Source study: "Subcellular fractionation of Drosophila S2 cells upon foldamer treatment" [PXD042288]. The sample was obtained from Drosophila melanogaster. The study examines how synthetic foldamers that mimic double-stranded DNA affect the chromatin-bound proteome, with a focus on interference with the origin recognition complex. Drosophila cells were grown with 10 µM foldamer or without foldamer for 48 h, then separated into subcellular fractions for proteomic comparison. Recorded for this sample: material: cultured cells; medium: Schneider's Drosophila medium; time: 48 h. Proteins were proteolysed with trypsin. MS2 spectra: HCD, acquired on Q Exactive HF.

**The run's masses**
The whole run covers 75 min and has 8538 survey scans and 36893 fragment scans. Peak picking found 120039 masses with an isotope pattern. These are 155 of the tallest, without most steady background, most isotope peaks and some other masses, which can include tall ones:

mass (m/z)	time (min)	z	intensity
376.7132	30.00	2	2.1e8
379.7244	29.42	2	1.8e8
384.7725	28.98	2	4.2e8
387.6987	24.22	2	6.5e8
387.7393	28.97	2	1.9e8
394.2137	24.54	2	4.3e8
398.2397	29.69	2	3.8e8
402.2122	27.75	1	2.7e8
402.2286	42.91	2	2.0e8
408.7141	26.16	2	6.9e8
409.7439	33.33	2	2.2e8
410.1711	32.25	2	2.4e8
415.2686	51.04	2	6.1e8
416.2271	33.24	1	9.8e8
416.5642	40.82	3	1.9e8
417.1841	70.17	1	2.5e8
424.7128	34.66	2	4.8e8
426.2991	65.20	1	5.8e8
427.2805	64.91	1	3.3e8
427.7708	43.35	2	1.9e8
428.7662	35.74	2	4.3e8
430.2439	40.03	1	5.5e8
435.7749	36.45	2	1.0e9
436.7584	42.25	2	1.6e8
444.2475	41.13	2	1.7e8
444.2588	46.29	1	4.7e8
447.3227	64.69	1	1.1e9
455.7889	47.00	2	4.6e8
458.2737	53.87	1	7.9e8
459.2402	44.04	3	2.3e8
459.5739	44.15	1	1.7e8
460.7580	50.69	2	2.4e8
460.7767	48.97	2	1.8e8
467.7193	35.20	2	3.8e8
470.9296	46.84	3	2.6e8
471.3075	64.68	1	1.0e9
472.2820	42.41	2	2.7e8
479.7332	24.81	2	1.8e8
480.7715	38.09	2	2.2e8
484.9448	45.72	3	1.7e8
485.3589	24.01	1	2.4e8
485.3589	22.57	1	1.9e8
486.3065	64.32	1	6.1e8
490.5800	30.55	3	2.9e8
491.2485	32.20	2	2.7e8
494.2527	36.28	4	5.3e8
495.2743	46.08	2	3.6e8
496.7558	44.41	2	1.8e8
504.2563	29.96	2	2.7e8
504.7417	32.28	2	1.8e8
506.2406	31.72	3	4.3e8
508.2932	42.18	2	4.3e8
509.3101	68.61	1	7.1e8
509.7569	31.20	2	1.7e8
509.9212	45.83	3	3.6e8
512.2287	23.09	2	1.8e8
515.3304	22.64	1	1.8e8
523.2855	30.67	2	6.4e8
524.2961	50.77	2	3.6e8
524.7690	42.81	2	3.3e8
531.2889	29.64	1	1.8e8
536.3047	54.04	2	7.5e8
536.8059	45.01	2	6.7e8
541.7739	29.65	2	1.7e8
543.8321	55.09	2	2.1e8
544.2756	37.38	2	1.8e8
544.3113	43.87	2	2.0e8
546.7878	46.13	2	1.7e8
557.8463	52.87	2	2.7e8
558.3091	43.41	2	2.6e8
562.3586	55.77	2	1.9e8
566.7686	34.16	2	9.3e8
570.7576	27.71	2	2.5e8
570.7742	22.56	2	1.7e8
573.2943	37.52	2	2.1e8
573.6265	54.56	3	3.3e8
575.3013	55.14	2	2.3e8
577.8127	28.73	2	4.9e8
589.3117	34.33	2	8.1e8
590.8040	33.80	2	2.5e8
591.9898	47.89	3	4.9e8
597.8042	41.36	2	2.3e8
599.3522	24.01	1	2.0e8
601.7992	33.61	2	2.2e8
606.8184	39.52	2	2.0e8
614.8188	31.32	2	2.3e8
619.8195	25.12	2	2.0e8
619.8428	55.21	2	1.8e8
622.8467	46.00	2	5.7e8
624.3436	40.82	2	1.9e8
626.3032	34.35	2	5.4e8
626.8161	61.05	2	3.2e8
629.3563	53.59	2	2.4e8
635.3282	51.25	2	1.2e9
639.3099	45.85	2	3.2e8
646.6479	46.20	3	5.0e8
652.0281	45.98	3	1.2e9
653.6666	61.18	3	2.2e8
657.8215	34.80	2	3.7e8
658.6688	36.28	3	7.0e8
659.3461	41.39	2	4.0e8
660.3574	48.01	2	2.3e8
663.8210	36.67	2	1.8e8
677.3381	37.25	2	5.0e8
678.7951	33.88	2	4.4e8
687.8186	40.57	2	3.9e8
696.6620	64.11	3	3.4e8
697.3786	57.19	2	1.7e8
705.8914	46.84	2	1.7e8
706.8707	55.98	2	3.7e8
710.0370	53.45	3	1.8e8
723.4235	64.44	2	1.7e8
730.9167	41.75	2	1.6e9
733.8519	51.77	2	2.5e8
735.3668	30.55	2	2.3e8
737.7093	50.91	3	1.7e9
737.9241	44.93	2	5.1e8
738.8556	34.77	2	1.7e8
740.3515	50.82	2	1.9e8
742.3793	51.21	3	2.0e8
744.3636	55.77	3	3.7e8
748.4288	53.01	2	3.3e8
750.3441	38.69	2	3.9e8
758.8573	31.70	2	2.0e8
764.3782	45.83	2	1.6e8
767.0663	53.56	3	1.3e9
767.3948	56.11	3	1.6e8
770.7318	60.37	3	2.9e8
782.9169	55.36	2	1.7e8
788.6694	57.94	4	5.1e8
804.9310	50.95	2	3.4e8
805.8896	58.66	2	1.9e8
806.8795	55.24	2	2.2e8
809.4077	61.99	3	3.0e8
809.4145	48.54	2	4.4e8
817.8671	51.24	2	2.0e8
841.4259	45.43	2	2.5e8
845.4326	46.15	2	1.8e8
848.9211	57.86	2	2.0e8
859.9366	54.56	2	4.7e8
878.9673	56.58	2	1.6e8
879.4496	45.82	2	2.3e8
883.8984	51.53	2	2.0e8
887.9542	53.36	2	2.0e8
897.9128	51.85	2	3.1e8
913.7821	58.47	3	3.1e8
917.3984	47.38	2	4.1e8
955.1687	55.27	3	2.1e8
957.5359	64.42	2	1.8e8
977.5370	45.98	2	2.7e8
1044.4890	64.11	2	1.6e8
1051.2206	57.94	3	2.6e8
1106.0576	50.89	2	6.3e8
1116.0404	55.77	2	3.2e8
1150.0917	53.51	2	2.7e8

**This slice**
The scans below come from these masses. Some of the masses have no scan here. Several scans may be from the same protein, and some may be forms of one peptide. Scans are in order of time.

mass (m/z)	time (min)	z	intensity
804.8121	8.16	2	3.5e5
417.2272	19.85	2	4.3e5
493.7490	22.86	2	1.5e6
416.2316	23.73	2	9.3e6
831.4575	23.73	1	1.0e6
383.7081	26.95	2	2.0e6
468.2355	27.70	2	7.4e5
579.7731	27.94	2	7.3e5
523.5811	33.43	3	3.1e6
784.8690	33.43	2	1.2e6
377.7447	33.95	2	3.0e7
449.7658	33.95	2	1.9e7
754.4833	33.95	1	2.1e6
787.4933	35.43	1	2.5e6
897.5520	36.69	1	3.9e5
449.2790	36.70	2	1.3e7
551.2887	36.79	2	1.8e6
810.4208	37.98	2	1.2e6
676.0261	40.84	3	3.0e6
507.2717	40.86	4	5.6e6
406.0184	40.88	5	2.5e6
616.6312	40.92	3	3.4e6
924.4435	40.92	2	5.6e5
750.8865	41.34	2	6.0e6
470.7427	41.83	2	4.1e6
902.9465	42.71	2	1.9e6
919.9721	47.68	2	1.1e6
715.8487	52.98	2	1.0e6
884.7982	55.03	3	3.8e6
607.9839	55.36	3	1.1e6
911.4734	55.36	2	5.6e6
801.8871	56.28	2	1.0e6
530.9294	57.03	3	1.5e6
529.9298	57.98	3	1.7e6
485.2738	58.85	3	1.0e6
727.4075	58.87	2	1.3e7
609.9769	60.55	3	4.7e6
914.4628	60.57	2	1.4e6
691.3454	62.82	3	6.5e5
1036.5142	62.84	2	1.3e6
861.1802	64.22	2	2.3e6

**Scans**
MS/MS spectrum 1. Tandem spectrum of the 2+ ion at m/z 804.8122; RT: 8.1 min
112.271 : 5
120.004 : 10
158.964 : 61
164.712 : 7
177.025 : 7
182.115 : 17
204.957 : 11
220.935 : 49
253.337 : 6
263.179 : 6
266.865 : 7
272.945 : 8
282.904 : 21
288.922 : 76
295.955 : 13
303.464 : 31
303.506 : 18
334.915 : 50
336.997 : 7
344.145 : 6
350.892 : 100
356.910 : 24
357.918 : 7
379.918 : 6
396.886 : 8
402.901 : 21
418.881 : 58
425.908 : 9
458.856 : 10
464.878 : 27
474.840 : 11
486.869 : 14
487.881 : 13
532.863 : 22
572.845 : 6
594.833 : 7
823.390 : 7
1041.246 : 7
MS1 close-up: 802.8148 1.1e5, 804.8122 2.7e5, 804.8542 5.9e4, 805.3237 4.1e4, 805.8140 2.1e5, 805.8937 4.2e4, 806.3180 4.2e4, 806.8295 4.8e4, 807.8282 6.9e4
Ions assigned: no assignments
Candidates, best first: no peptide assigned

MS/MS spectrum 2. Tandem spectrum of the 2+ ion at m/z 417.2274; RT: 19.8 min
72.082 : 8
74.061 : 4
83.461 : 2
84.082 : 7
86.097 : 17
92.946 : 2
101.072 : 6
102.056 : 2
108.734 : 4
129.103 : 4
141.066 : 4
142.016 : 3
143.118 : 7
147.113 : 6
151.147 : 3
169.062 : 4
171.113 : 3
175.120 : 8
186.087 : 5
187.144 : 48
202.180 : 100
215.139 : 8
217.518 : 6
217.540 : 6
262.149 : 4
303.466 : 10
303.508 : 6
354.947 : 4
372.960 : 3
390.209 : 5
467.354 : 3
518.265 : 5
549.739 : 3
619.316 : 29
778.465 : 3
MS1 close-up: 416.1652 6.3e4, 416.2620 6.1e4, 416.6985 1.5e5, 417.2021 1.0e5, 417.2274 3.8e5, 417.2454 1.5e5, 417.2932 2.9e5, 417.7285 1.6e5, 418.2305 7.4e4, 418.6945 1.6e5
Ions assigned: 175.12 (y(1) +R); 262.15 (y(2) +S); 390.21 (y(3) +Q); 518.27 (y(4) +Q); 619.32 (y(5) +T); 215.14 (b(2) +TI); 74.06 (a(1)); 187.14 (a(2)); 86.10 (imm. L/I); 101.07 (imm. Q)
Candidates, best first: {"TITQQSR": "99%"}

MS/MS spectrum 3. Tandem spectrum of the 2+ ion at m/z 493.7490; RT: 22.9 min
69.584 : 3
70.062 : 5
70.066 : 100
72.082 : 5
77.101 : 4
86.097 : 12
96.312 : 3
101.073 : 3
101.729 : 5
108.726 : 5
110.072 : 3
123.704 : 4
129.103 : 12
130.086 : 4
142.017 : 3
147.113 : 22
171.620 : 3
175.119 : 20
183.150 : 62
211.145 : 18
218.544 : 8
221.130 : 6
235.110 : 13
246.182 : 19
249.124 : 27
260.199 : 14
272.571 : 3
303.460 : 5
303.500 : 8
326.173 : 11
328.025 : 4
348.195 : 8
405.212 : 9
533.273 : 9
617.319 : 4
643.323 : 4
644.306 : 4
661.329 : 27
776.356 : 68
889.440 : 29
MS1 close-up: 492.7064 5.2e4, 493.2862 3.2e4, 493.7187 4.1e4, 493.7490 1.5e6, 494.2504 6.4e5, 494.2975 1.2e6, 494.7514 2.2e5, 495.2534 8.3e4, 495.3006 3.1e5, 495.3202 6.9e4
Ions assigned: 175.12 (y(1) +R); 405.21 (y(3) +TE); 533.27 (y(4) +Q); 661.33 (y(5) +Q); 776.36 (y(6) +D); 889.44 (y(7) +L); 211.15 (b(2) +PL); 326.17 (b(3) +D); 643.32 (y(5)-H2O); 644.31 (y(5)-NH3); 183.15 (a(2)); 70.07 (imm. P); 86.10 (imm. L/I); 101.07 (imm. Q)
Candidates, best first: {"PLDQQTER": "99%"}

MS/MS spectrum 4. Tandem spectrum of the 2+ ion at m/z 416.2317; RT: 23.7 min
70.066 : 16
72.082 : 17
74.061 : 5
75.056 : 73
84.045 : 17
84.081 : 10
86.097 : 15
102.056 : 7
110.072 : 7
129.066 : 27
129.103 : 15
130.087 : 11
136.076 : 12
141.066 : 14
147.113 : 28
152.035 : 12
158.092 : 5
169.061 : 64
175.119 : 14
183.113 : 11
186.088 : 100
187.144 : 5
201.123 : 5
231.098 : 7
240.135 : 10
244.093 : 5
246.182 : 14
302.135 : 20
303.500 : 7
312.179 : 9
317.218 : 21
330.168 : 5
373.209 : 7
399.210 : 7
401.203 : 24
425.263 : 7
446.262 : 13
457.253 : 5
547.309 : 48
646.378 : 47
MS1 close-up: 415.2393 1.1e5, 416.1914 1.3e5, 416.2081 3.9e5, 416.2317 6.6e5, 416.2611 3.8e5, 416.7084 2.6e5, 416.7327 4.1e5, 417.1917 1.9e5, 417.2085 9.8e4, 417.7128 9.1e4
Ions assigned: 147.11 (y(1) +K); 246.18 (y(2) +V); 317.22 (y(3) +A); 446.26 (y(4) +E); 547.31 (y(5) +T); 646.38 (y(6) +V); 186.09 (b(2) +GQ); 129.10 (y(1)-H2O); 130.09 (y(1)-NH3); 169.06 (b(2)-NH3); 158.09 (a(2)); 183.11 (internal VT-H2O); 201.12 (internal VT); 231.10 (internal TE); 302.14 (internal TEA); 330.17 (internal VTE); 401.20 (internal VTEA); 72.08 (imm. V); 74.06 (imm. T); 84.05 (imm. E-H2O); 84.08 (imm. K-NH3); 102.06 (imm. E)
Candidates, best first: {"GQVTEAVK": "99%"}

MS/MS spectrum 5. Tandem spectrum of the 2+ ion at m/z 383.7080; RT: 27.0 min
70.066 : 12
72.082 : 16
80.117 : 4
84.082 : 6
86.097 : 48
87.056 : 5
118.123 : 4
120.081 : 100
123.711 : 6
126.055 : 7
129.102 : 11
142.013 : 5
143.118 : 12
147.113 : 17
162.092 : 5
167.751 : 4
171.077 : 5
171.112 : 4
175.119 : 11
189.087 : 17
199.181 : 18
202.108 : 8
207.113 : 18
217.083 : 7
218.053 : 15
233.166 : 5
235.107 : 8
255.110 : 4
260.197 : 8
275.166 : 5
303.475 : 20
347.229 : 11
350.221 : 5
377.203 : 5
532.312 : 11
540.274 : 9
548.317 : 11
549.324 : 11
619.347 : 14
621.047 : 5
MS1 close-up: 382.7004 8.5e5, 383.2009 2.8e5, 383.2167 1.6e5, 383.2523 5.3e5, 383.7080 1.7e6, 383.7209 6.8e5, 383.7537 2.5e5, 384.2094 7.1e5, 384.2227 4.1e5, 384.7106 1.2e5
Ions assigned: 147.11 (y(1) +K); 260.20 (y(2) +L); 347.23 (y(3) +S); 532.31 (y(5) +NA); 619.35 (y(6) +S); 235.11 (b(2) +FS); 129.10 (y(1)-H2O); 207.11 (a(2)); 84.08 (imm. K-NH3); 86.10 (imm. L/I); 87.06 (imm. N); 120.08 (imm. F)
Candidates, best first: {"FSNASLK": "98%"}

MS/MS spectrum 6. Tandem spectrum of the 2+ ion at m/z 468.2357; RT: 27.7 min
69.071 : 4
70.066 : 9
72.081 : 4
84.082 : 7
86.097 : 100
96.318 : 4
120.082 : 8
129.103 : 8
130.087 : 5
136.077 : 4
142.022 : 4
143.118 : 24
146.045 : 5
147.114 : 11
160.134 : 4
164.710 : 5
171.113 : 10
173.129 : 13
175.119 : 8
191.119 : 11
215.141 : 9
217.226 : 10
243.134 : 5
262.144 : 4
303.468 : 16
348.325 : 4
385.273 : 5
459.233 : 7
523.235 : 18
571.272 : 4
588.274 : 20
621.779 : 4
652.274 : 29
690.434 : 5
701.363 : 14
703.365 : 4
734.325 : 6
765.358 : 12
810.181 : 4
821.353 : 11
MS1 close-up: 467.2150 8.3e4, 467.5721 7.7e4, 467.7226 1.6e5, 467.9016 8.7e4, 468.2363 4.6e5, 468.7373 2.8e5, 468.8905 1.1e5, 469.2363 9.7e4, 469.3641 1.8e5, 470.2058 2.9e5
Ions assigned: 175.12 (y(1) +R); 523.24 (y(4) +NM[Oxidation]S); 652.27 (y(5) +E); 765.36 (y(6) +I); 171.11 (b(2) +GL); 588.27 (y(5)-CH4SO); 701.36 (y(6)-CH4SO); 143.12 (a(2)); 459.23 (precursor-H2O²⁺); 215.14 (internal IE-CO); 243.13 (internal IE); 86.10 (imm. L/I)
Candidates, best first: {"GLIENM[Oxidation]SR": "98%"}

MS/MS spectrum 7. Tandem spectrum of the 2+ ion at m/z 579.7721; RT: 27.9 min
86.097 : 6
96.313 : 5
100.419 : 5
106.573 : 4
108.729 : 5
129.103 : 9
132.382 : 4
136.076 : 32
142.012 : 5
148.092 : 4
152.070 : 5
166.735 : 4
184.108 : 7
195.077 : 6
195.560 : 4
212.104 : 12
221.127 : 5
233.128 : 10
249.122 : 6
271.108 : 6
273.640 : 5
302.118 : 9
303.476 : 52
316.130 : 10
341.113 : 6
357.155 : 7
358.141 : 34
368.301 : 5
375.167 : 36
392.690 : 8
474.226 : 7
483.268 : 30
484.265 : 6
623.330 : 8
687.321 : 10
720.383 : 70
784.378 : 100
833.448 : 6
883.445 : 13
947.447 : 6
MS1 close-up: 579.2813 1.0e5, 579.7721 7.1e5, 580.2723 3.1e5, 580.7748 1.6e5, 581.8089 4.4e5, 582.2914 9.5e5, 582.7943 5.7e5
Ions assigned: 483.27 (y(5)); 687.32 (y(7) +GM[Oxidation]); 784.38 (y(8) +P); 392.69 (y(8)²⁺); 947.45 (y(9) +Y); 474.23 (y(9)²⁺); 212.10 (b(2) +NP); 375.17 (b(3) +Y); 623.33 (y(7)-CH4SO); 720.38 (y(8)-CH4SO); 883.45 (y(9)-CH4SO); 195.08 (b(2)-NH3); 357.16 (b(3)-H2O); 358.14 (b(3)-NH3); 184.11 (a(2)); 302.12 (internal PGM[Oxidation]); 136.08 (imm. Y)
Candidates, best first: {"NPYPGM[Oxidation]PGPGR": "90%"}

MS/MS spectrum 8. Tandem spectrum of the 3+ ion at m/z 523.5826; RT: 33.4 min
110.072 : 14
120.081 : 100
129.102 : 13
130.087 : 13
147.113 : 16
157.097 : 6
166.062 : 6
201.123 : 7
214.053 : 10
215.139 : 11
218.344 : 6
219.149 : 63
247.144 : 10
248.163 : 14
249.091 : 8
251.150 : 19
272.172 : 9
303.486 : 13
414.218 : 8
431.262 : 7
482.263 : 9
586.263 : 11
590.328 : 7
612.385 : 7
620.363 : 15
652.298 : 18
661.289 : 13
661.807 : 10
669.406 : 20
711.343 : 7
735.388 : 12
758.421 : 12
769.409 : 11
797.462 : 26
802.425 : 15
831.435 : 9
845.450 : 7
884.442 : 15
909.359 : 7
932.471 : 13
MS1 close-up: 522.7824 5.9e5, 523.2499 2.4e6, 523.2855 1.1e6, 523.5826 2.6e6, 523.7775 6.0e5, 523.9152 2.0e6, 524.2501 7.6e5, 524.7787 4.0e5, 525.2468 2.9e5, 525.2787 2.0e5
Ions assigned: 147.11 (y(1) +K); 620.36 (y(6)); 735.39 (y(7) +D); 251.15 (b(2) +LH); 414.22 (b(3) +Y); 586.26 (b(5) +GD); 129.10 (y(1)-H2O); 130.09 (y(1)-NH3); 215.14 (y(4)-NH3²⁺); 110.07 (imm. H)
Candidates, best first: {"LHYGDM[Oxidation]TDSSSLVK": "90%"}

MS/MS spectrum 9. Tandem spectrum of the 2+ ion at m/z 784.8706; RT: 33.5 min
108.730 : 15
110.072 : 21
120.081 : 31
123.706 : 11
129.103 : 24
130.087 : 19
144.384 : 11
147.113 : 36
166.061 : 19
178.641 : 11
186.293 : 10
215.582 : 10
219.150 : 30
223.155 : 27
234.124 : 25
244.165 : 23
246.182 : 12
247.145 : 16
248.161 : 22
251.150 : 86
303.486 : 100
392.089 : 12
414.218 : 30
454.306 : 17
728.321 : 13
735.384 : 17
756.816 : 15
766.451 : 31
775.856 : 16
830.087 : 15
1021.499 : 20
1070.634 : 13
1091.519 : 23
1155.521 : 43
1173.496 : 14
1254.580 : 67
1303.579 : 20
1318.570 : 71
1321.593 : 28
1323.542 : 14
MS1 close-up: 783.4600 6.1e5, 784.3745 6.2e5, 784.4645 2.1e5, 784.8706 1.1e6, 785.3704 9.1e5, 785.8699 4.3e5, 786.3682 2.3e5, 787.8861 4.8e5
The same neutral mass as scan 8, in a different charge state and at about the same time. Recurring here: that scan's b(2), b(3), y(1) and y(7).
Ions assigned: 147.11 (y(1) +K); 246.18 (y(2) +V); 735.38 (y(7)); 1155.52 (y(11)); 1318.57 (y(12) +Y); 728.32 (y(13)²⁺ +H); 251.15 (b(2) +LH); 414.22 (b(3) +Y); 1323.54 (b(12)); 129.10 (y(1)-H2O); 130.09 (y(1)-NH3); 1091.52 (y(11)-CH4SO); 1254.58 (y(12)-CH4SO); 223.16 (a(2)); 775.86 (precursor-H2O²⁺); 110.07 (imm. H)
Candidates, best first: {"LHYGDM[Oxidation]TDSSSLVK": "90%"}

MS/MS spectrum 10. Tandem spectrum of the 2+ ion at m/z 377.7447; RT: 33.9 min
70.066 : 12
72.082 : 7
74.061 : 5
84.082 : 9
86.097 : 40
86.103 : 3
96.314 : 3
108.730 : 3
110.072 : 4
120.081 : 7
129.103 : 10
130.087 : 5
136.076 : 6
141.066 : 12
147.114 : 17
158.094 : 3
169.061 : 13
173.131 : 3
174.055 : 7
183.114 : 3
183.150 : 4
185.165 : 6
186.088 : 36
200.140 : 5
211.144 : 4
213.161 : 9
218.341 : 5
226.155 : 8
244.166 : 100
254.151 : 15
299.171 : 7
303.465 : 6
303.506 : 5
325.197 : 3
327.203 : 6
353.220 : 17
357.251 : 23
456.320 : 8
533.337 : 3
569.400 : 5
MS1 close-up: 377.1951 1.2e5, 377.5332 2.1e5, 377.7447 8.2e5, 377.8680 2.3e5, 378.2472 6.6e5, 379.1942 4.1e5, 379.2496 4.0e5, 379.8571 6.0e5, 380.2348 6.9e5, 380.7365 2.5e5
Ions assigned: 147.11 (y(1) +K); 244.17 (y(2) +P); 357.25 (y(3) +I); 456.32 (y(4) +V); 569.40 (y(5) +I); 186.09 (b(2) +AN); 299.17 (b(3) +I); 129.10 (y(1)-H2O); 130.09 (y(1)-NH3); 226.16 (y(2)-H2O); 169.06 (b(2)-NH3); 158.09 (a(2)); 183.15 (internal IP-CO); 185.17 (internal IV-CO); 211.14 (internal IP); 213.16 (internal IV); 327.20 (internal NIV); 70.07 (imm. P); 72.08 (imm. V); 84.08 (imm. K-NH3); 86.10 (imm. L/I)
Candidates, best first: {"ANIVIPK": "99%"}

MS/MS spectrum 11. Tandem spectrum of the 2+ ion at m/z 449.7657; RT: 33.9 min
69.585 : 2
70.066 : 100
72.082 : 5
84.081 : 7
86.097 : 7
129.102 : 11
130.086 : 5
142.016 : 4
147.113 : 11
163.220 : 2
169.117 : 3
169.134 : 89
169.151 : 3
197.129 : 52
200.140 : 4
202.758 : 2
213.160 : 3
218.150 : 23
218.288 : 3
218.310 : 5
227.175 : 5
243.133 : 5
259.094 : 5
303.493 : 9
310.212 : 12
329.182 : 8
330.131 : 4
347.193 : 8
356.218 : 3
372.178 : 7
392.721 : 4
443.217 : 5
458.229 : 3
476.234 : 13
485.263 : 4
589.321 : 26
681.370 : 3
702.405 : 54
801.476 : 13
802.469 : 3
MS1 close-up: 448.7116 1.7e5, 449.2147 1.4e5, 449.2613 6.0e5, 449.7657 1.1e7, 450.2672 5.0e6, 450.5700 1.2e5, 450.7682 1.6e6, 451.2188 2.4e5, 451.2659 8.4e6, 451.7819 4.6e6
Ions assigned: 147.11 (y(1) +K); 218.15 (y(2) +A); 347.19 (y(3) +E); 476.23 (y(4) +E); 589.32 (y(5) +L); 702.41 (y(6) +I); 801.48 (y(7) +V); 197.13 (b(2) +PV); 310.21 (b(3) +I); 129.10 (y(1)-H2O); 130.09 (y(1)-NH3); 200.14 (y(2)-H2O); 329.18 (y(3)-H2O); 458.23 (y(4)-H2O); 169.13 (a(2)); 213.16 (internal VI); 227.18 (internal IL); 243.13 (internal LE); 259.09 (internal EE); 330.13 (internal EEA); 356.22 (internal ILE); 372.18 (internal LEE); 443.22 (internal LEEA); 485.26 (internal ILEE); 70.07 (imm. P); 72.08 (imm. V); 84.08 (imm. K-NH3); 86.10 (imm. L/I)
Candidates, best first: {"PVILEEAK": "99%"}

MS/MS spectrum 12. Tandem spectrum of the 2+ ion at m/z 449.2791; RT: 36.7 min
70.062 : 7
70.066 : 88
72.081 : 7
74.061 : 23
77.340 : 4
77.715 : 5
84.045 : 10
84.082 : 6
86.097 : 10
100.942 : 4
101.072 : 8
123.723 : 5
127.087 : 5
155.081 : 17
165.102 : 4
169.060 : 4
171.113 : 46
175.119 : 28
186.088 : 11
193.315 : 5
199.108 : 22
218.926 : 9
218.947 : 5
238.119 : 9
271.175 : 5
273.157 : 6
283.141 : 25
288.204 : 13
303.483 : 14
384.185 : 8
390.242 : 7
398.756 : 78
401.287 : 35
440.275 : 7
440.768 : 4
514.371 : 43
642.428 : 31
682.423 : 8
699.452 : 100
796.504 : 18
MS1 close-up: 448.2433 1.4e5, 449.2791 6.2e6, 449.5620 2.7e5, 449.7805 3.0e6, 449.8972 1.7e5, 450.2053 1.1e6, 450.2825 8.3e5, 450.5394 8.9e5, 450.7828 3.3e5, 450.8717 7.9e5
Ions assigned: 175.12 (y(1) +R); 288.20 (y(2) +I); 401.29 (y(3) +L); 514.37 (y(4) +I); 642.43 (y(5) +Q); 699.45 (y(6) +G); 796.50 (y(7) +P); 398.76 (y(7)²⁺); 199.11 (b(2) +TP); 384.19 (b(4) +GQ); 271.18 (y(2)-NH3); 682.42 (y(6)-NH3); 390.24 (y(7)-NH3²⁺); 238.12 (b(3)-H2O); 74.06 (a(1)); 171.11 (a(2)); 440.28 (precursor-H2O²⁺); 440.77 (precursor-NH3²⁺); 127.09 (internal PG-CO); 155.08 (internal PG); 186.09 (internal GQ); 283.14 (internal PGQ); 70.07 (imm. P); 84.05 (imm. Q-NH3); 86.10 (imm. L/I); 101.07 (imm. Q)
Candidates, best first: {"TPGQILIR": "99%"}

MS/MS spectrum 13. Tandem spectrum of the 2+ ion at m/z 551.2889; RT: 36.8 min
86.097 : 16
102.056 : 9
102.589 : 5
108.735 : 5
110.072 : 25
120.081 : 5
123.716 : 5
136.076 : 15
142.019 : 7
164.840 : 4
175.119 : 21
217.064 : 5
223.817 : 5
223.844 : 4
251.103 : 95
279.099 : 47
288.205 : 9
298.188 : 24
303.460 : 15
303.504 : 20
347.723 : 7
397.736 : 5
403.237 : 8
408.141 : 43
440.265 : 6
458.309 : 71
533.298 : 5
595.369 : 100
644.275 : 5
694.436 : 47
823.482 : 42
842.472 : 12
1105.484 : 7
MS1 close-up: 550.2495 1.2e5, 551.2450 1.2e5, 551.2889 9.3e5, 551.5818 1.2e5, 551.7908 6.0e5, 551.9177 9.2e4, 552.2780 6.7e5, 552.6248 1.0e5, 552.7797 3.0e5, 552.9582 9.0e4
Ions assigned: 175.12 (y(1) +R); 288.21 (y(2) +I); 458.31 (y(4) +GI); 595.37 (y(5) +H); 298.19 (y(5)²⁺); 694.44 (y(6) +V); 347.72 (y(6)²⁺); 823.48 (y(7) +E); 279.10 (b(2) +DY); 408.14 (b(3) +E); 644.28 (b(5) +VH); 403.24 (y(7)-H2O²⁺); 251.10 (a(2)); 86.10 (imm. L/I); 102.06 (imm. E); 110.07 (imm. H); 136.08 (imm. Y)
Candidates, best first: {"DYEVHGIIR": "99%"}

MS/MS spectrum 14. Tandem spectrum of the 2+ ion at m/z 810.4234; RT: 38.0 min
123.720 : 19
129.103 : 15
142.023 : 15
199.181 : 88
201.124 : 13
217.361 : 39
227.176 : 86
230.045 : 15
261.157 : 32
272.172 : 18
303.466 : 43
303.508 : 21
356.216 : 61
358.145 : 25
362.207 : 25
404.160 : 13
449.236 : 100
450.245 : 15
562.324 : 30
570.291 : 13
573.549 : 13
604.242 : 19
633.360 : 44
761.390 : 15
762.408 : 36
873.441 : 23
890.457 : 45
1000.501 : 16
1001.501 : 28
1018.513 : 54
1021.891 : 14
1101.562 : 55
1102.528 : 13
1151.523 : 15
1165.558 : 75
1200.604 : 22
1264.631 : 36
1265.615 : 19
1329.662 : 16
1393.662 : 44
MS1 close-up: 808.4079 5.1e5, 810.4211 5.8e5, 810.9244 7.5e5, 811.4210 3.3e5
Ions assigned: 261.16 (y(2) +NK); 362.21 (y(3) +T); 449.24 (y(4) +S); 562.32 (y(5) +I); 633.36 (y(6) +A); 762.41 (y(7) +E); 890.46 (y(8) +Q); 1018.51 (y(9) +Q); 1165.56 (y(10) +M[Oxidation]); 1264.63 (y(11) +V); 1393.66 (y(12) +E); 227.18 (b(2) +IL); 356.22 (b(3) +E); 129.10 (y(1)-H2O); 873.44 (y(8)-NH3); 1000.50 (y(9)-H2O); 1001.50 (y(9)-NH3); 1101.56 (y(10)-CH4SO); 1329.66 (y(12)-CH4SO); 199.18 (a(2)); 201.12 (internal IS); 404.16 (internal M[Oxidation]QQ)
Candidates, best first: {"ILEVM[Oxidation]QQEAISTNK": "99%"}

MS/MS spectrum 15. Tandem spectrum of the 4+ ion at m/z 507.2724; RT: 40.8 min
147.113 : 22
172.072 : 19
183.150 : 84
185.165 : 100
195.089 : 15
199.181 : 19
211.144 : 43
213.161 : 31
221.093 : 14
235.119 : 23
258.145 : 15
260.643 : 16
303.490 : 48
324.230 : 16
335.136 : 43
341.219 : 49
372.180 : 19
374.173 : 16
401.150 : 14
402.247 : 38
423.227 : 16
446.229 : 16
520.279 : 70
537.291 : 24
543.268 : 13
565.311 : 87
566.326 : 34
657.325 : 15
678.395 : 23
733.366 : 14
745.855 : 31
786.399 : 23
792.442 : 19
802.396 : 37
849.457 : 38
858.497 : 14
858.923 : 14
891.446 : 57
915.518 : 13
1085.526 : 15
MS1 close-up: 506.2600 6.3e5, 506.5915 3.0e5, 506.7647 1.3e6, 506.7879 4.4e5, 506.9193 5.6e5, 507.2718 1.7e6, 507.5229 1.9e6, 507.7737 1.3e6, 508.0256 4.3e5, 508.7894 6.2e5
Ions assigned: 147.11 (y(1) +K); 423.23 (y(3) +FE); 520.28 (y(4) +P); 260.64 (y(4)²⁺); 891.45 (y(7) +PHH); 446.23 (y(7)²⁺); 1085.53 (y(9) +GH); 543.27 (y(9)²⁺); 745.86 (y(12)²⁺ +NQY); 802.40 (y(13)²⁺ +L); 213.16 (b(2) +LV); 258.15 (y(2)-H2O); 185.17 (a(2)); 324.23 (internal PLL); 341.22 (internal LLN); 372.18 (internal HPH); 374.17 (internal PFE)
Candidates, best first: {"LVPLLNQYGHPHHPFEK": "99%"}

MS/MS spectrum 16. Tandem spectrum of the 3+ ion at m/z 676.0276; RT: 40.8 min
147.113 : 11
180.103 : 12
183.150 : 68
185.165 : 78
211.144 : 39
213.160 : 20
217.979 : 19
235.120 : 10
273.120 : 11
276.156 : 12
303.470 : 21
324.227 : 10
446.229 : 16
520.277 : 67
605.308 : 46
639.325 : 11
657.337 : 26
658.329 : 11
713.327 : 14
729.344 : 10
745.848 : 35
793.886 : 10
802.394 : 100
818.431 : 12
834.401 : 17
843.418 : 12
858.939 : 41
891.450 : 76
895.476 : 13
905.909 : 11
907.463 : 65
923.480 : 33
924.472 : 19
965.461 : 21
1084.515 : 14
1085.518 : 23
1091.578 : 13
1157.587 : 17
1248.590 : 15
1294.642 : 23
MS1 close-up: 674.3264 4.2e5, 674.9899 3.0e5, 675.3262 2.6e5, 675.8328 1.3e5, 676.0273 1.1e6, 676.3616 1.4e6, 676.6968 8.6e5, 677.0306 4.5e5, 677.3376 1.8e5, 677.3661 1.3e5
The same neutral mass as scan 15, in a different charge state and at about the same time. Shared peaks include scan 15's b(2), y(1), y(4), y(7), y(7)²⁺, y(9), y(12)²⁺ and y(13)²⁺.
Ions assigned: 147.11 (y(1) +K); 276.16 (y(2) +E); 520.28 (y(4) +PF); 657.34 (y(5) +H); 891.45 (y(7) +PH); 446.23 (y(7)²⁺); 1085.52 (y(9) +GH); 1248.59 (y(10) +Y); 745.85 (y(12)²⁺ +NQ); 802.39 (y(13)²⁺ +L); 858.94 (y(14)²⁺ +L); 907.46 (y(15)²⁺ +P); 605.31 (y(15)³⁺); 213.16 (b(2) +LV); 639.33 (y(5)-H2O); 793.89 (y(13)-NH3²⁺); 185.17 (a(2)); 183.15 (internal PL-CO); 211.14 (internal PL); 235.12 (internal HP); 324.23 (internal PLL)
Candidates, best first: {"LVPLLNQYGHPHHPFEK": "99%"}

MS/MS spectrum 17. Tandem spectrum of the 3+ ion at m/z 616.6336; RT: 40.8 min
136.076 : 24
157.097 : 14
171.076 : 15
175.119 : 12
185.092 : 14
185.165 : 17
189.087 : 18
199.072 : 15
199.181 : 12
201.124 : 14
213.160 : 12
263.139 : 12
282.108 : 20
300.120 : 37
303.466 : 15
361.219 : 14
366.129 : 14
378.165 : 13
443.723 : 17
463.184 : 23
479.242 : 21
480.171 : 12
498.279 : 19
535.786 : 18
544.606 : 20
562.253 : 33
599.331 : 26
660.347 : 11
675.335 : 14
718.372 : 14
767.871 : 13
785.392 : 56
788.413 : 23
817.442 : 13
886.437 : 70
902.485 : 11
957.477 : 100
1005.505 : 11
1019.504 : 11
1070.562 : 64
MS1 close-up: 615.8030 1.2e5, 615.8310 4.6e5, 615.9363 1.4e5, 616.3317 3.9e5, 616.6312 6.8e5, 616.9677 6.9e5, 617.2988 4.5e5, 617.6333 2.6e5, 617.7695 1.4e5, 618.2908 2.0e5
Ions assigned: 175.12 (y(1) +R); 361.22 (y(3) +SV); 498.28 (y(4) +H); 599.33 (y(5) +T); 785.39 (y(7) +GE); 886.44 (y(8) +T); 443.72 (y(8)²⁺); 957.48 (y(9) +A); 479.24 (y(9)²⁺); 1070.56 (y(10) +I); 535.79 (y(10)²⁺); 544.61 (y(15)³⁺); 199.07 (b(2)-H2O); 189.09 (a(2)); 157.10 (internal SP-CO); 185.09 (internal SP); 185.17 (internal VI-CO); 213.16 (internal VI); 263.14 (internal YV); 282.11 (internal PSD-H2O); 300.12 (internal PSD); 366.13 (internal SDY); 378.17 (internal DYV); 463.18 (internal PSDY); 562.25 (internal PSDYV); 675.34 (internal PSDYVI); 136.08 (imm. Y)
Candidates, best first: {"ESPSDYVIATGETHSVR": "99%"}

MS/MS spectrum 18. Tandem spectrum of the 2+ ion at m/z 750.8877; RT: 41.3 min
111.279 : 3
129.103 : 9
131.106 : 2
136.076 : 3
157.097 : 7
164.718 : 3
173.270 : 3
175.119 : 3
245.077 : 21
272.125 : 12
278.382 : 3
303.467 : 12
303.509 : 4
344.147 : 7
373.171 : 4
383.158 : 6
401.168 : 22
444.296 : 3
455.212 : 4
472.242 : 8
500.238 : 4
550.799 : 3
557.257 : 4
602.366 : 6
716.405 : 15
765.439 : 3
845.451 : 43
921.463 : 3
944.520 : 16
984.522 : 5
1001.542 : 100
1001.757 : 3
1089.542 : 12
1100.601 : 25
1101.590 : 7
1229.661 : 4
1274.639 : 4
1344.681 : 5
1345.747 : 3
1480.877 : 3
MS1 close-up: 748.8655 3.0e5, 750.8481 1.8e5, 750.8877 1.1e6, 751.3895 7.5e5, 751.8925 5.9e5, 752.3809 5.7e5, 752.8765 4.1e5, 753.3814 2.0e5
Ions assigned: 175.12 (y(1) +R); 444.30 (y(4) +GIV); 602.37 (y(6) +GT); 716.41 (y(7) +N); 845.45 (y(8) +E); 944.52 (y(9) +V); 1001.54 (y(10) +G); 1100.60 (y(11) +V); 550.80 (y(11)²⁺); 1229.66 (y(12) +E); 1344.68 (y(13) +D); 157.10 (b(2) +GV); 272.13 (b(3) +D); 401.17 (b(4) +E); 500.24 (b(5) +V); 557.26 (b(6) +G); 984.52 (y(10)-NH3); 383.16 (b(4)-H2O); 129.10 (a(2)); 373.17 (a(4)); 472.24 (a(5)); 245.08 (internal DE); 344.15 (internal VDE)
Candidates, best first: {"GVDEVGVENGTGIVR": "99%"}

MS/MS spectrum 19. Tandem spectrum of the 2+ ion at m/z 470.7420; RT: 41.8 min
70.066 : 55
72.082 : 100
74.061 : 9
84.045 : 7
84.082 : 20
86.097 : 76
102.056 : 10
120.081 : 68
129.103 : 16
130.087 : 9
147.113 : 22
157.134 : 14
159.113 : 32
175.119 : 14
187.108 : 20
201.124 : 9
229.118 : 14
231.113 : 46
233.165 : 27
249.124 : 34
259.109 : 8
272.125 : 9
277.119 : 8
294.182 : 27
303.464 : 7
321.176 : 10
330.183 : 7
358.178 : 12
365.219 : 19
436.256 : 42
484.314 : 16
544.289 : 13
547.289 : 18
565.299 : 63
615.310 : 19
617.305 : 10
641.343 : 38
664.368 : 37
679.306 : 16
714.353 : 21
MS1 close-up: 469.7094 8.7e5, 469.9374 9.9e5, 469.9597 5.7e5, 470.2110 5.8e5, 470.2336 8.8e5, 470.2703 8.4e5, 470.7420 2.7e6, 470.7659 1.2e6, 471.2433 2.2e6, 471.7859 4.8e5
Ions assigned: 147.11 (y(1) +K); 294.18 (y(2) +F); 365.22 (y(3) +A); 436.26 (y(4) +A); 565.30 (y(5) +E); 664.37 (y(6) +V); 277.12 (b(2) +EF); 129.10 (y(1)-H2O); 130.09 (y(1)-NH3); 547.29 (y(5)-H2O); 259.11 (b(2)-H2O); 358.18 (b(3)-H2O); 102.06 (a(1)); 249.12 (a(2)); 201.12 (internal VE-CO); 229.12 (internal VE); 272.13 (internal EAA); 72.08 (imm. V); 84.05 (imm. E-H2O); 84.08 (imm. K-NH3); 120.08 (imm. F)
Candidates, best first: {"EFVEAAFK": "99%"}

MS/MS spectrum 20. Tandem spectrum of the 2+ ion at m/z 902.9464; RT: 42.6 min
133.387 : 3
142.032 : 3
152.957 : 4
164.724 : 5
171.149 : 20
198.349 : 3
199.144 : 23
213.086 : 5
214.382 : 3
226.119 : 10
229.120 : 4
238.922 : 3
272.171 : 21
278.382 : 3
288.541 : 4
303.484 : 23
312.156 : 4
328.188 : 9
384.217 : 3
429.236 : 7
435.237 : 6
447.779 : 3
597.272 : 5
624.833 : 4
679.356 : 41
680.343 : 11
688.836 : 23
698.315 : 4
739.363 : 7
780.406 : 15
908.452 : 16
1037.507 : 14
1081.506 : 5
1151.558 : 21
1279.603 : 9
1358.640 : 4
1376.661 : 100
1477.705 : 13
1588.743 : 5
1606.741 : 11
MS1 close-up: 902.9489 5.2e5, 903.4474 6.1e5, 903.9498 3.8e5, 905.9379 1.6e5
Ions assigned: 272.17 (y(2) +PR); 435.24 (y(3) +Y); 679.36 (y(5) +PF); 780.41 (y(6) +T); 908.45 (y(7) +Q); 1037.51 (y(8) +E); 1151.56 (y(9) +N); 1279.60 (y(10) +Q); 1376.66 (y(11) +P); 688.84 (y(11)²⁺); 1477.71 (y(12) +T); 739.36 (y(12)²⁺); 1606.74 (y(13) +E); 199.14 (b(2) +VV); 328.19 (b(3) +E); 429.24 (b(4) +T); 1358.64 (y(11)-H2O); 1588.74 (y(13)-H2O); 171.15 (a(2)); 226.12 (internal PQ); 229.12 (internal VE); 698.32 (internal PQNEQT)
Candidates, best first: {"VVETPQNEQTPFYPR": "99%"}

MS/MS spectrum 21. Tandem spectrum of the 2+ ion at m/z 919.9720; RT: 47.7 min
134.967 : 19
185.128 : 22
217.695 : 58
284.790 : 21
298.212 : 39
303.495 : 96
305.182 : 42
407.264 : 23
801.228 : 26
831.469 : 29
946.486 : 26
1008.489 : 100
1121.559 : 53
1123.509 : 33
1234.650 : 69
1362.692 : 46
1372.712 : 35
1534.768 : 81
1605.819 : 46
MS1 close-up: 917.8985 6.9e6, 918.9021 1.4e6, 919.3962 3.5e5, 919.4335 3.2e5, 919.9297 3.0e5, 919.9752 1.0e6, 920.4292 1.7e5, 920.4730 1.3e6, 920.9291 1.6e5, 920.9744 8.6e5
Ions assigned: 305.18 (y(3) +ASK); 831.47 (y(8)); 946.49 (y(9) +D); 1372.71 (y(13)); 1008.49 (b(8)); 1121.56 (b(9) +L); 1234.65 (b(10) +L); 1362.69 (b(11) +Q); 1534.77 (b(13) +GD); 1605.82 (b(14) +A)
Candidates, best first: {"YFRPTEVDLLQGDASK": "99%"}

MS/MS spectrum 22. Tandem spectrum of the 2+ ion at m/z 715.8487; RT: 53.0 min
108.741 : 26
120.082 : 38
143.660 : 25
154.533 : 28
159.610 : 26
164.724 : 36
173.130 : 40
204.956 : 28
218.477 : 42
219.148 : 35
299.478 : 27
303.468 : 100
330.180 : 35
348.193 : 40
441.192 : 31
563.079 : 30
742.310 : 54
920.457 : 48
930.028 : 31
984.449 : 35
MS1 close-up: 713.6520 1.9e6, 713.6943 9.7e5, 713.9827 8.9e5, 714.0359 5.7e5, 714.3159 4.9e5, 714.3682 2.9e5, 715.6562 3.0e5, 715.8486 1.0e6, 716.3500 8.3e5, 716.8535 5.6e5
Ions assigned: 441.19 (y(3) +M[Oxidation]M[Oxidation]K); 742.31 (y(6) +VSD); 984.45 (y(8) +EL); 348.19 (b(3) +VTF); 330.18 (b(3)-H2O); 173.13 (a(2)); 120.08 (imm. F)
Candidates, best first: {"VTFVELVSDM[Oxidation]M[Oxidation]K": "90%"}

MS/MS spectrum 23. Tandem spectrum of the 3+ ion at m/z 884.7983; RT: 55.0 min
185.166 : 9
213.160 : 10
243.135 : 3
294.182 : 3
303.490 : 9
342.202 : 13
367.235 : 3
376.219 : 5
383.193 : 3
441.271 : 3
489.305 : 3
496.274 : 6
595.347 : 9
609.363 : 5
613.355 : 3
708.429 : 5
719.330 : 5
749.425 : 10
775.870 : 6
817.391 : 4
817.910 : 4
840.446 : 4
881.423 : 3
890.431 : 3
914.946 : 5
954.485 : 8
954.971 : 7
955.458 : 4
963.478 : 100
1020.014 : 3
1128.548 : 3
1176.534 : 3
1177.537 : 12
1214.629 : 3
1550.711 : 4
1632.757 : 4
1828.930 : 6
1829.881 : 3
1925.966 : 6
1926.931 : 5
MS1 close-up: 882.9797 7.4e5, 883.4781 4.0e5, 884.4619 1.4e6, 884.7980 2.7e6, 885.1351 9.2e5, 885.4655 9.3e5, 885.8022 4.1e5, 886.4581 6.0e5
Ions assigned: 376.22 (y(3) +TQK); 489.31 (y(4) +L); 749.43 (y(6) +PY); 1176.53 (y(9) +EC[+58.0055]H); 1632.76 (y(13)); 914.95 (y(15)²⁺ +PV); 1925.97 (y(16) +P); 963.48 (y(16)²⁺); 1020.01 (y(17)²⁺ +I); 213.16 (b(2) +VL); 342.20 (b(3) +E); 441.27 (b(4) +V); 613.36 (b(6) +AT); 954.49 (y(16)-H2O²⁺); 954.97 (y(16)-NH3²⁺); 595.35 (b(6)-H2O); 708.43 (b(7)-H2O); 185.17 (a(2)); 243.14 (internal LE); 294.18 (internal PPV); 1177.54 (y(9)+i)
Candidates, best first: {"VLEVATIPPVTNQIEC[+58.0055]HPYLTQK with an M+1 precursor": "90%"}

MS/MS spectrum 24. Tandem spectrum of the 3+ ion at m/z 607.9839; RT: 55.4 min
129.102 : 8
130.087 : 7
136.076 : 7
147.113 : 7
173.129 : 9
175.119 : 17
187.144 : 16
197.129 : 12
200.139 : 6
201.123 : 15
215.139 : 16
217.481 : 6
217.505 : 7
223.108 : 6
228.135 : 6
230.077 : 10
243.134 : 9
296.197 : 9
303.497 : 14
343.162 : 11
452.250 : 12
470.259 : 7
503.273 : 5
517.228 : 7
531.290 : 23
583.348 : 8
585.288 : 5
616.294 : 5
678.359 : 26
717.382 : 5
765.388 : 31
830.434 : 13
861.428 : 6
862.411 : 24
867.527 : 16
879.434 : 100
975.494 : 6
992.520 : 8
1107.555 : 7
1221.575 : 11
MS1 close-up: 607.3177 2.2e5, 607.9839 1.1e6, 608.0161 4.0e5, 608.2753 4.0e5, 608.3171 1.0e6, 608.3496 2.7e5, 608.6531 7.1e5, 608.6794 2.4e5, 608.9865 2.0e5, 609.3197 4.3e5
Ions assigned: 175.12 (y(1) +R); 531.29 (y(4) +NLE); 678.36 (y(5) +F); 765.39 (y(6) +S); 879.43 (y(7) +N); 992.52 (y(8) +I); 1107.56 (y(9) +D); 215.14 (b(2) +IT); 830.43 (b(8)); 861.43 (y(7)-H2O); 862.41 (y(7)-NH3); 975.49 (y(8)-NH3); 197.13 (b(2)-H2O); 296.20 (b(3)-H2O); 470.26 (b(5)-H2O); 583.35 (b(6)-H2O); 187.14 (a(2)); 173.13 (internal TV-CO); 200.14 (internal IN-CO); 201.12 (internal TV); 228.14 (internal IN); 230.08 (internal ND); 243.13 (internal LE); 343.16 (internal IND)
Candidates, best first: {"ITVSSINDINSFNLER": "99%"}

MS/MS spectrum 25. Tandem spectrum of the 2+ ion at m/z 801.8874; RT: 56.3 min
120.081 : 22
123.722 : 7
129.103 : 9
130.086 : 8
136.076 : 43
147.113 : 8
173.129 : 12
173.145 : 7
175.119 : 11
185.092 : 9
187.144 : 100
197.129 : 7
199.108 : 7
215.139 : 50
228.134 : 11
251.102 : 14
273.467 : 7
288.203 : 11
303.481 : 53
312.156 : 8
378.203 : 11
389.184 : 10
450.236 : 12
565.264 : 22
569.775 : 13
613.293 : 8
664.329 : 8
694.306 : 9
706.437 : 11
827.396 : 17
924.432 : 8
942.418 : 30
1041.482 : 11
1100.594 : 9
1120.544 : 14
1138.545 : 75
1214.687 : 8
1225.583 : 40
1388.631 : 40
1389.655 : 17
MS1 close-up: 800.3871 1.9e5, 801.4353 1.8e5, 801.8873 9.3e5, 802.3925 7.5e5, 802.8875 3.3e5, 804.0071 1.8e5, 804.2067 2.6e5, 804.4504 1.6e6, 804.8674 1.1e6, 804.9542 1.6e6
Ions assigned: 147.11 (y(1) +K); 450.24 (y(3) +TW[Oxidation]); 565.26 (y(4) +D); 664.33 (y(5) +V); 827.40 (y(6) +Y); 942.42 (y(7) +D); 1041.48 (y(8) +V); 1138.55 (y(9) +P); 569.78 (y(9)²⁺); 1225.58 (y(10) +S); 613.29 (y(10)²⁺); 1388.63 (y(11) +Y); 215.14 (b(2) +TL); 378.20 (b(3) +Y); 129.10 (y(1)-H2O); 130.09 (y(1)-NH3); 1120.54 (y(9)-H2O); 197.13 (b(2)-H2O); 187.14 (a(2)); 185.09 (internal SP); 251.10 (internal YS); 312.16 (internal PVD); 136.08 (imm. Y)
Candidates, best first: {"TLYSPVDYVDTW[Oxidation]K": "75%", "something unlisted": "25%"}

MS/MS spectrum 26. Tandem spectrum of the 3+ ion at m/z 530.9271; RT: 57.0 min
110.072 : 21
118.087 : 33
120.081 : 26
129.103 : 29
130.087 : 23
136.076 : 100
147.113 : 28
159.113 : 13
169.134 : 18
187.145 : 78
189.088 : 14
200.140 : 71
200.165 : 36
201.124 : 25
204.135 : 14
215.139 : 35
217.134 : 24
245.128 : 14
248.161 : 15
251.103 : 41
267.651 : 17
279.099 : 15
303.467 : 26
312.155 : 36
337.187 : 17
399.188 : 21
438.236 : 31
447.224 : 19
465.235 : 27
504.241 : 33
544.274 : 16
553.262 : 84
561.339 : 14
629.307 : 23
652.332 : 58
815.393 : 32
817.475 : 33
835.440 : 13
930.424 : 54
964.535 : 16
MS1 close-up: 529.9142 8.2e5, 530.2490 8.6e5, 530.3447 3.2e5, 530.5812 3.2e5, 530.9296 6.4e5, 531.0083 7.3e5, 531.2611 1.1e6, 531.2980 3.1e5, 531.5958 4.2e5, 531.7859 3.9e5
Ions assigned: 147.11 (y(1) +K); 337.19 (y(2) +W[Trp->Kynurenin]); 438.24 (y(3) +T); 553.26 (y(4) +D); 652.33 (y(5) +V); 815.39 (y(6) +Y); 930.42 (y(7) +D); 215.14 (b(2) +TL); 465.24 (b(4) +YS); 129.10 (y(1)-H2O); 130.09 (y(1)-NH3); 447.22 (b(4)-H2O); 544.27 (b(5)-H2O); 187.15 (a(2)); 251.10 (internal YS); 279.10 (internal DY); 312.16 (internal PVD); 399.19 (internal SPVD); 136.08 (imm. Y)
Candidates, best first: {"TLYSPVDYVDTW[Trp->Kynurenin]K": "90%"}

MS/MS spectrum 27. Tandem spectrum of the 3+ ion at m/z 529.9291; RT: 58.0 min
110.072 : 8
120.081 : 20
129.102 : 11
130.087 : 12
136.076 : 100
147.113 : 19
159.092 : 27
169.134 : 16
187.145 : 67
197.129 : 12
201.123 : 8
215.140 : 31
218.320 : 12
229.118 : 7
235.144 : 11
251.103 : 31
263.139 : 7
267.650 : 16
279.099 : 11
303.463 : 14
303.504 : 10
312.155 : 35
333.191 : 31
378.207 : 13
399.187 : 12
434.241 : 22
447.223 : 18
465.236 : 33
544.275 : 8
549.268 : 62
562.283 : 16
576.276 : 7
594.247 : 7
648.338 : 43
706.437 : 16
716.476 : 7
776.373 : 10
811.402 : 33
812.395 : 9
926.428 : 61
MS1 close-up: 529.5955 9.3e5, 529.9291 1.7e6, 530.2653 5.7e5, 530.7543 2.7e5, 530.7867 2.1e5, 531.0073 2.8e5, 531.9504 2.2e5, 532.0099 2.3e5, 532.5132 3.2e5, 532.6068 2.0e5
Ions assigned: 147.11 (y(1) +K); 333.19 (y(2) +W); 434.24 (y(3) +T); 549.27 (y(4) +D); 648.34 (y(5) +V); 811.40 (y(6) +Y); 926.43 (y(7) +D); 215.14 (b(2) +TL); 378.21 (b(3) +Y); 465.24 (b(4) +S); 562.28 (b(5) +P); 129.10 (y(1)-H2O); 130.09 (y(1)-NH3); 197.13 (b(2)-H2O); 447.22 (b(4)-H2O); 544.28 (b(5)-H2O); 187.15 (a(2)); 235.14 (internal YV-CO); 251.10 (internal YS); 263.14 (internal YV); 279.10 (internal DY); 312.16 (internal PVD); 399.19 (internal SPVD); 136.08 (imm. Y); 159.09 (imm. W)
Candidates, best first: {"TLYSPVDYVDTWK with an M+1 precursor": "99%"}

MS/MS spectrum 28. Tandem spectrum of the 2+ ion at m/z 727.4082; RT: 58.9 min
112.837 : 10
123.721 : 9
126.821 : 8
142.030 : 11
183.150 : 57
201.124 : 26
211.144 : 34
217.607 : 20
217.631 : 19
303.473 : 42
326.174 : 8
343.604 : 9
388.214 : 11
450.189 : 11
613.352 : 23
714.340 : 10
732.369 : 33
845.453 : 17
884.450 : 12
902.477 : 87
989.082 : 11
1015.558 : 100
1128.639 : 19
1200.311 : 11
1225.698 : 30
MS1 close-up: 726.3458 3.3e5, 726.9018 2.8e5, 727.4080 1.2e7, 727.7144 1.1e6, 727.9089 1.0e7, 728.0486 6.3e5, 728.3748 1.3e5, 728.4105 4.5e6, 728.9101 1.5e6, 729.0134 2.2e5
Ions assigned: 732.37 (y(7)); 845.45 (y(8) +L); 902.48 (y(9) +G); 1015.56 (y(10) +I); 1128.64 (y(11) +I); 1225.70 (y(12) +P); 613.35 (y(12)²⁺); 326.17 (b(3) +EVP); 201.12 (a(2)); 183.15 (internal PI-CO); 211.14 (internal PI)
Candidates, best first: {"EVPIIGLGTWGSPK": "99%"}

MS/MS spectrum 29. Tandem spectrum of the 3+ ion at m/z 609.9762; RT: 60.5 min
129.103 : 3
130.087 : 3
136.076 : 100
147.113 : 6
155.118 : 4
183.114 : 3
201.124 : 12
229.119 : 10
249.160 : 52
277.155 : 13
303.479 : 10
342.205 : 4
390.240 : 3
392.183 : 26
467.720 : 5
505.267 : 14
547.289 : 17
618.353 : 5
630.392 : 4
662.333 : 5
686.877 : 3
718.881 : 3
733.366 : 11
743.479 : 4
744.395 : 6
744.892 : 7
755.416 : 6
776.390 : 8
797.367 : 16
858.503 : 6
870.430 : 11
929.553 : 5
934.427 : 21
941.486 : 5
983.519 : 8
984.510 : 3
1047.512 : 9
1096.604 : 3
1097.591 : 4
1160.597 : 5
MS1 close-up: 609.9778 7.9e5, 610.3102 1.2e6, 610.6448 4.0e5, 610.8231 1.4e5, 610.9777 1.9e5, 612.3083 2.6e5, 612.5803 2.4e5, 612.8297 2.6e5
Ions assigned: 147.11 (y(1) +K); 797.37 (y(6)); 934.43 (y(7) +H); 467.72 (y(7)²⁺); 1047.51 (y(8) +I); 1160.60 (y(9) +L); 662.33 (y(10)²⁺ +Y); 718.88 (y(11)²⁺ +L); 776.39 (y(12)²⁺ +D); 277.16 (b(2) +YL); 392.18 (b(3) +D); 505.27 (b(4) +L); 129.10 (y(1)-H2O); 130.09 (y(1)-NH3); 547.29 (y(5)-CH4SO); 733.37 (y(6)-CH4SO); 870.43 (y(7)-CH4SO); 983.52 (y(8)-CH4SO); 1096.60 (y(9)-CH4SO); 686.88 (y(11)-CH4SO²⁺); 744.40 (y(12)-CH4SO²⁺); 249.16 (a(2)); 201.12 (internal LD-CO); 229.12 (internal LD); 342.21 (internal LDL); 390.24 (internal LYL); 136.08 (imm. Y); 744.89 (y(12)-CH4SO²⁺+i)
Candidates, best first: {"YLDLYLIHWPM[Oxidation]GYK": "99%"}

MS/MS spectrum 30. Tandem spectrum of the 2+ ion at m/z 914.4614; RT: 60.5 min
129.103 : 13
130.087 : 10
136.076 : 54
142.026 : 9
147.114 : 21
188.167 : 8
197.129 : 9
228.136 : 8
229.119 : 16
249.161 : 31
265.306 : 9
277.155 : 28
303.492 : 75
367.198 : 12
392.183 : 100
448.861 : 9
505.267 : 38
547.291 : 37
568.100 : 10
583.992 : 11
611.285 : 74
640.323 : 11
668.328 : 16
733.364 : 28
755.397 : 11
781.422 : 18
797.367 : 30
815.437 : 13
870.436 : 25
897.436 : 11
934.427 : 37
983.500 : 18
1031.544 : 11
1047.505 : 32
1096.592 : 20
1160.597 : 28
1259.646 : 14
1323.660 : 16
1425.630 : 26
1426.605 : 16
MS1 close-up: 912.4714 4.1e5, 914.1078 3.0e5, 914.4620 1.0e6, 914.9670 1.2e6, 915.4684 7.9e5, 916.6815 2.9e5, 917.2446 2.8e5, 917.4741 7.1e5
The same neutral mass as scan 29, in a different charge state and at about the same time. Recurring here: scan 29's b(2), b(3), b(4), y(1), y(6), y(7), y(8) and y(9).
Ions assigned: 147.11 (y(1) +K); 367.20 (y(3) +GY); 611.29 (y(5) +PM[Oxidation]); 797.37 (y(6) +W); 934.43 (y(7) +H); 1047.51 (y(8) +I); 1160.60 (y(9) +L); 1323.66 (y(10) +Y); 277.16 (b(2) +YL); 392.18 (b(3) +D); 505.27 (b(4) +L); 668.33 (b(5) +Y); 781.42 (b(6) +L); 129.10 (y(1)-H2O); 130.09 (y(1)-NH3); 547.29 (y(5)-CH4SO); 733.36 (y(6)-CH4SO); 1096.59 (y(9)-CH4SO); 249.16 (a(2)); 229.12 (internal LD); 136.08 (imm. Y)
Candidates, best first: {"YLDLYLIHWPM[Oxidation]GYK": "99%"}

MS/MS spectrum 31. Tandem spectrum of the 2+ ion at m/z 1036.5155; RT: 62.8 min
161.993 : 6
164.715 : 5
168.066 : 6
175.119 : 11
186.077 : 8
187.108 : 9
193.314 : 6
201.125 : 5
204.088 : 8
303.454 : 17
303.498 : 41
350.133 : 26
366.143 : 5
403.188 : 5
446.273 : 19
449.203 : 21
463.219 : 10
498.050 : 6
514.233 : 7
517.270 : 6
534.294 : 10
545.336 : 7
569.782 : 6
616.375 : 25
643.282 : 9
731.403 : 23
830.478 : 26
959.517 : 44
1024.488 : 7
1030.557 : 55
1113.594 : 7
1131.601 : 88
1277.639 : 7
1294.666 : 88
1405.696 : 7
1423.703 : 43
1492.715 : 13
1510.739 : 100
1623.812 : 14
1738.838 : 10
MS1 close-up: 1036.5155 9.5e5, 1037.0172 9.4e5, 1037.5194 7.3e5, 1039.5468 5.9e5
Ions assigned: 175.12 (y(1) +R); 446.27 (y(4) +GTL); 545.34 (y(5) +V); 616.38 (y(6) +A); 731.40 (y(7) +D); 830.48 (y(8) +V); 959.52 (y(9) +E); 1030.56 (y(10) +A); 1131.60 (y(11) +T); 1294.67 (y(12) +Y); 1423.70 (y(13) +E); 1510.74 (y(14) +S); 1623.81 (y(15) +L); 1738.84 (y(16) +D); 187.11 (b(2) +VS); 449.20 (b(4) +FD); 1113.59 (y(11)-H2O); 1277.64 (y(12)-NH3); 1405.70 (y(13)-H2O); 1492.72 (y(14)-H2O); 201.13 (internal LS); 350.13 (internal SFD); 463.22 (internal SFDL)
Candidates, best first: {"VSFDLSEYTAEVDAVGTLR": "99%"}

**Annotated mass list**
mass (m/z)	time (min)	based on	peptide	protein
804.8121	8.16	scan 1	unassigned	-
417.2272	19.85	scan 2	TITQQSR	Imp
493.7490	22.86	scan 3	PLDQQTER	Imp
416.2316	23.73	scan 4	GQVTEAVK	Ar1
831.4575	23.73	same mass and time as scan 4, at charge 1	GQVTEAVK	Ar1
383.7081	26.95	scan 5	FSNASLK	Imp
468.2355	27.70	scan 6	GLIENM[Oxidation]SR	Imp
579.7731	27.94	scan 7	NPYPGM[Oxidation]PGPGR	Imp
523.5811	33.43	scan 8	LHYGDM[Oxidation]TDSSSLVK	Gmd
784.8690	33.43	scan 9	LHYGDM[Oxidation]TDSSSLVK	Gmd
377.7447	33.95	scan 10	ANIVIPK	Ar1
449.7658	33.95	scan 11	PVILEEAK	Ar1
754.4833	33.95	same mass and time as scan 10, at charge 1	ANIVIPK	Ar1
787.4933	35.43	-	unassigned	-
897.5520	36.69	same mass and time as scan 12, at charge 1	TPGQILIR	Ar1
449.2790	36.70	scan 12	TPGQILIR	Ar1
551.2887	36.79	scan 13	DYEVHGIIR	Gmd
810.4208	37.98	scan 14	ILEVM[Oxidation]QQEAISTNK	Imp
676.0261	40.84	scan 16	LVPLLNQYGHPHHPFEK	Ar1
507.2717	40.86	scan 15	LVPLLNQYGHPHHPFEK	Ar1
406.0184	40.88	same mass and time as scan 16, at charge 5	LVPLLNQYGHPHHPFEK	Ar1
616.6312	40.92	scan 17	ESPSDYVIATGETHSVR	Gmd
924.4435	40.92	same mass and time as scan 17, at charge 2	ESPSDYVIATGETHSVR	Gmd
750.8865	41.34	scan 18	GVDEVGVENGTGIVR	Gmd
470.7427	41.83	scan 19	EFVEAAFK	Gmd
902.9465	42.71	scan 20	VVETPQNEQTPFYPR	Gmd
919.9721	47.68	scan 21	YFRPTEVDLLQGDASK	Gmd
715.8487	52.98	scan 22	VTFVELVSDM[Oxidation]M[Oxidation]K	Gmd
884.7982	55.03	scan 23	VLEVATIPPVTNQIEC[+58.0055]HPYLTQK with an M+1 precursor	Ar1
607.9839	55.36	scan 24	ITVSSINDINSFNLER	Imp
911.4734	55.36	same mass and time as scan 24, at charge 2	ITVSSINDINSFNLER	Imp
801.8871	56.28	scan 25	TLYSPVDYVDTW[Oxidation]K (uncertain)	Ar1, if the peptide is right
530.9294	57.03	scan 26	TLYSPVDYVDTW[Trp->Kynurenin]K	Ar1
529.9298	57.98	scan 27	TLYSPVDYVDTWK with an M+1 precursor	Ar1
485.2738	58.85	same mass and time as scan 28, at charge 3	EVPIIGLGTWGSPK	a variant or close relative of Ar1
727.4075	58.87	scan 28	EVPIIGLGTWGSPK	a variant or close relative of Ar1
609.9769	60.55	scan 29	YLDLYLIHWPM[Oxidation]GYK	Ar1
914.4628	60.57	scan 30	YLDLYLIHWPM[Oxidation]GYK	Ar1
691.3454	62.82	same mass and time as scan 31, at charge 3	VSFDLSEYTAEVDAVGTLR	Gmd
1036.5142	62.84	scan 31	VSFDLSEYTAEVDAVGTLR	Gmd
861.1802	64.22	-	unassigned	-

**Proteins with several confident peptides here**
- Scans 2, 3, 5, 6, 7, 14 and 24: 7 peptides of IGF-II mRNA-binding protein, isoform K (Imp, Q0KHU2). These scans cover residues 122-132, 160-166, 200-213, 256-271, 277-284, 389-395 and 404-411 of its 631 residues.
- Scans 4, 10, 11, 12, 15, 16, 23, 26, 27, 28, 29 and 30: 9 peptides of Aldo-keto reductase 1B (Ar1, M9PF61) or of its close relatives. Scan 25 may belong here too.
- Scans 8, 9, 13, 17, 18, 19, 20, 21, 22 and 31: 9 peptides of GDP-mannose 4,6 dehydratase (Gmd, Q9VMW9). These scans cover residues 70-78, 105-118, 139-157, 185-199, 289-313, 325-339, 346-361 and 372-383 of its 395 residues.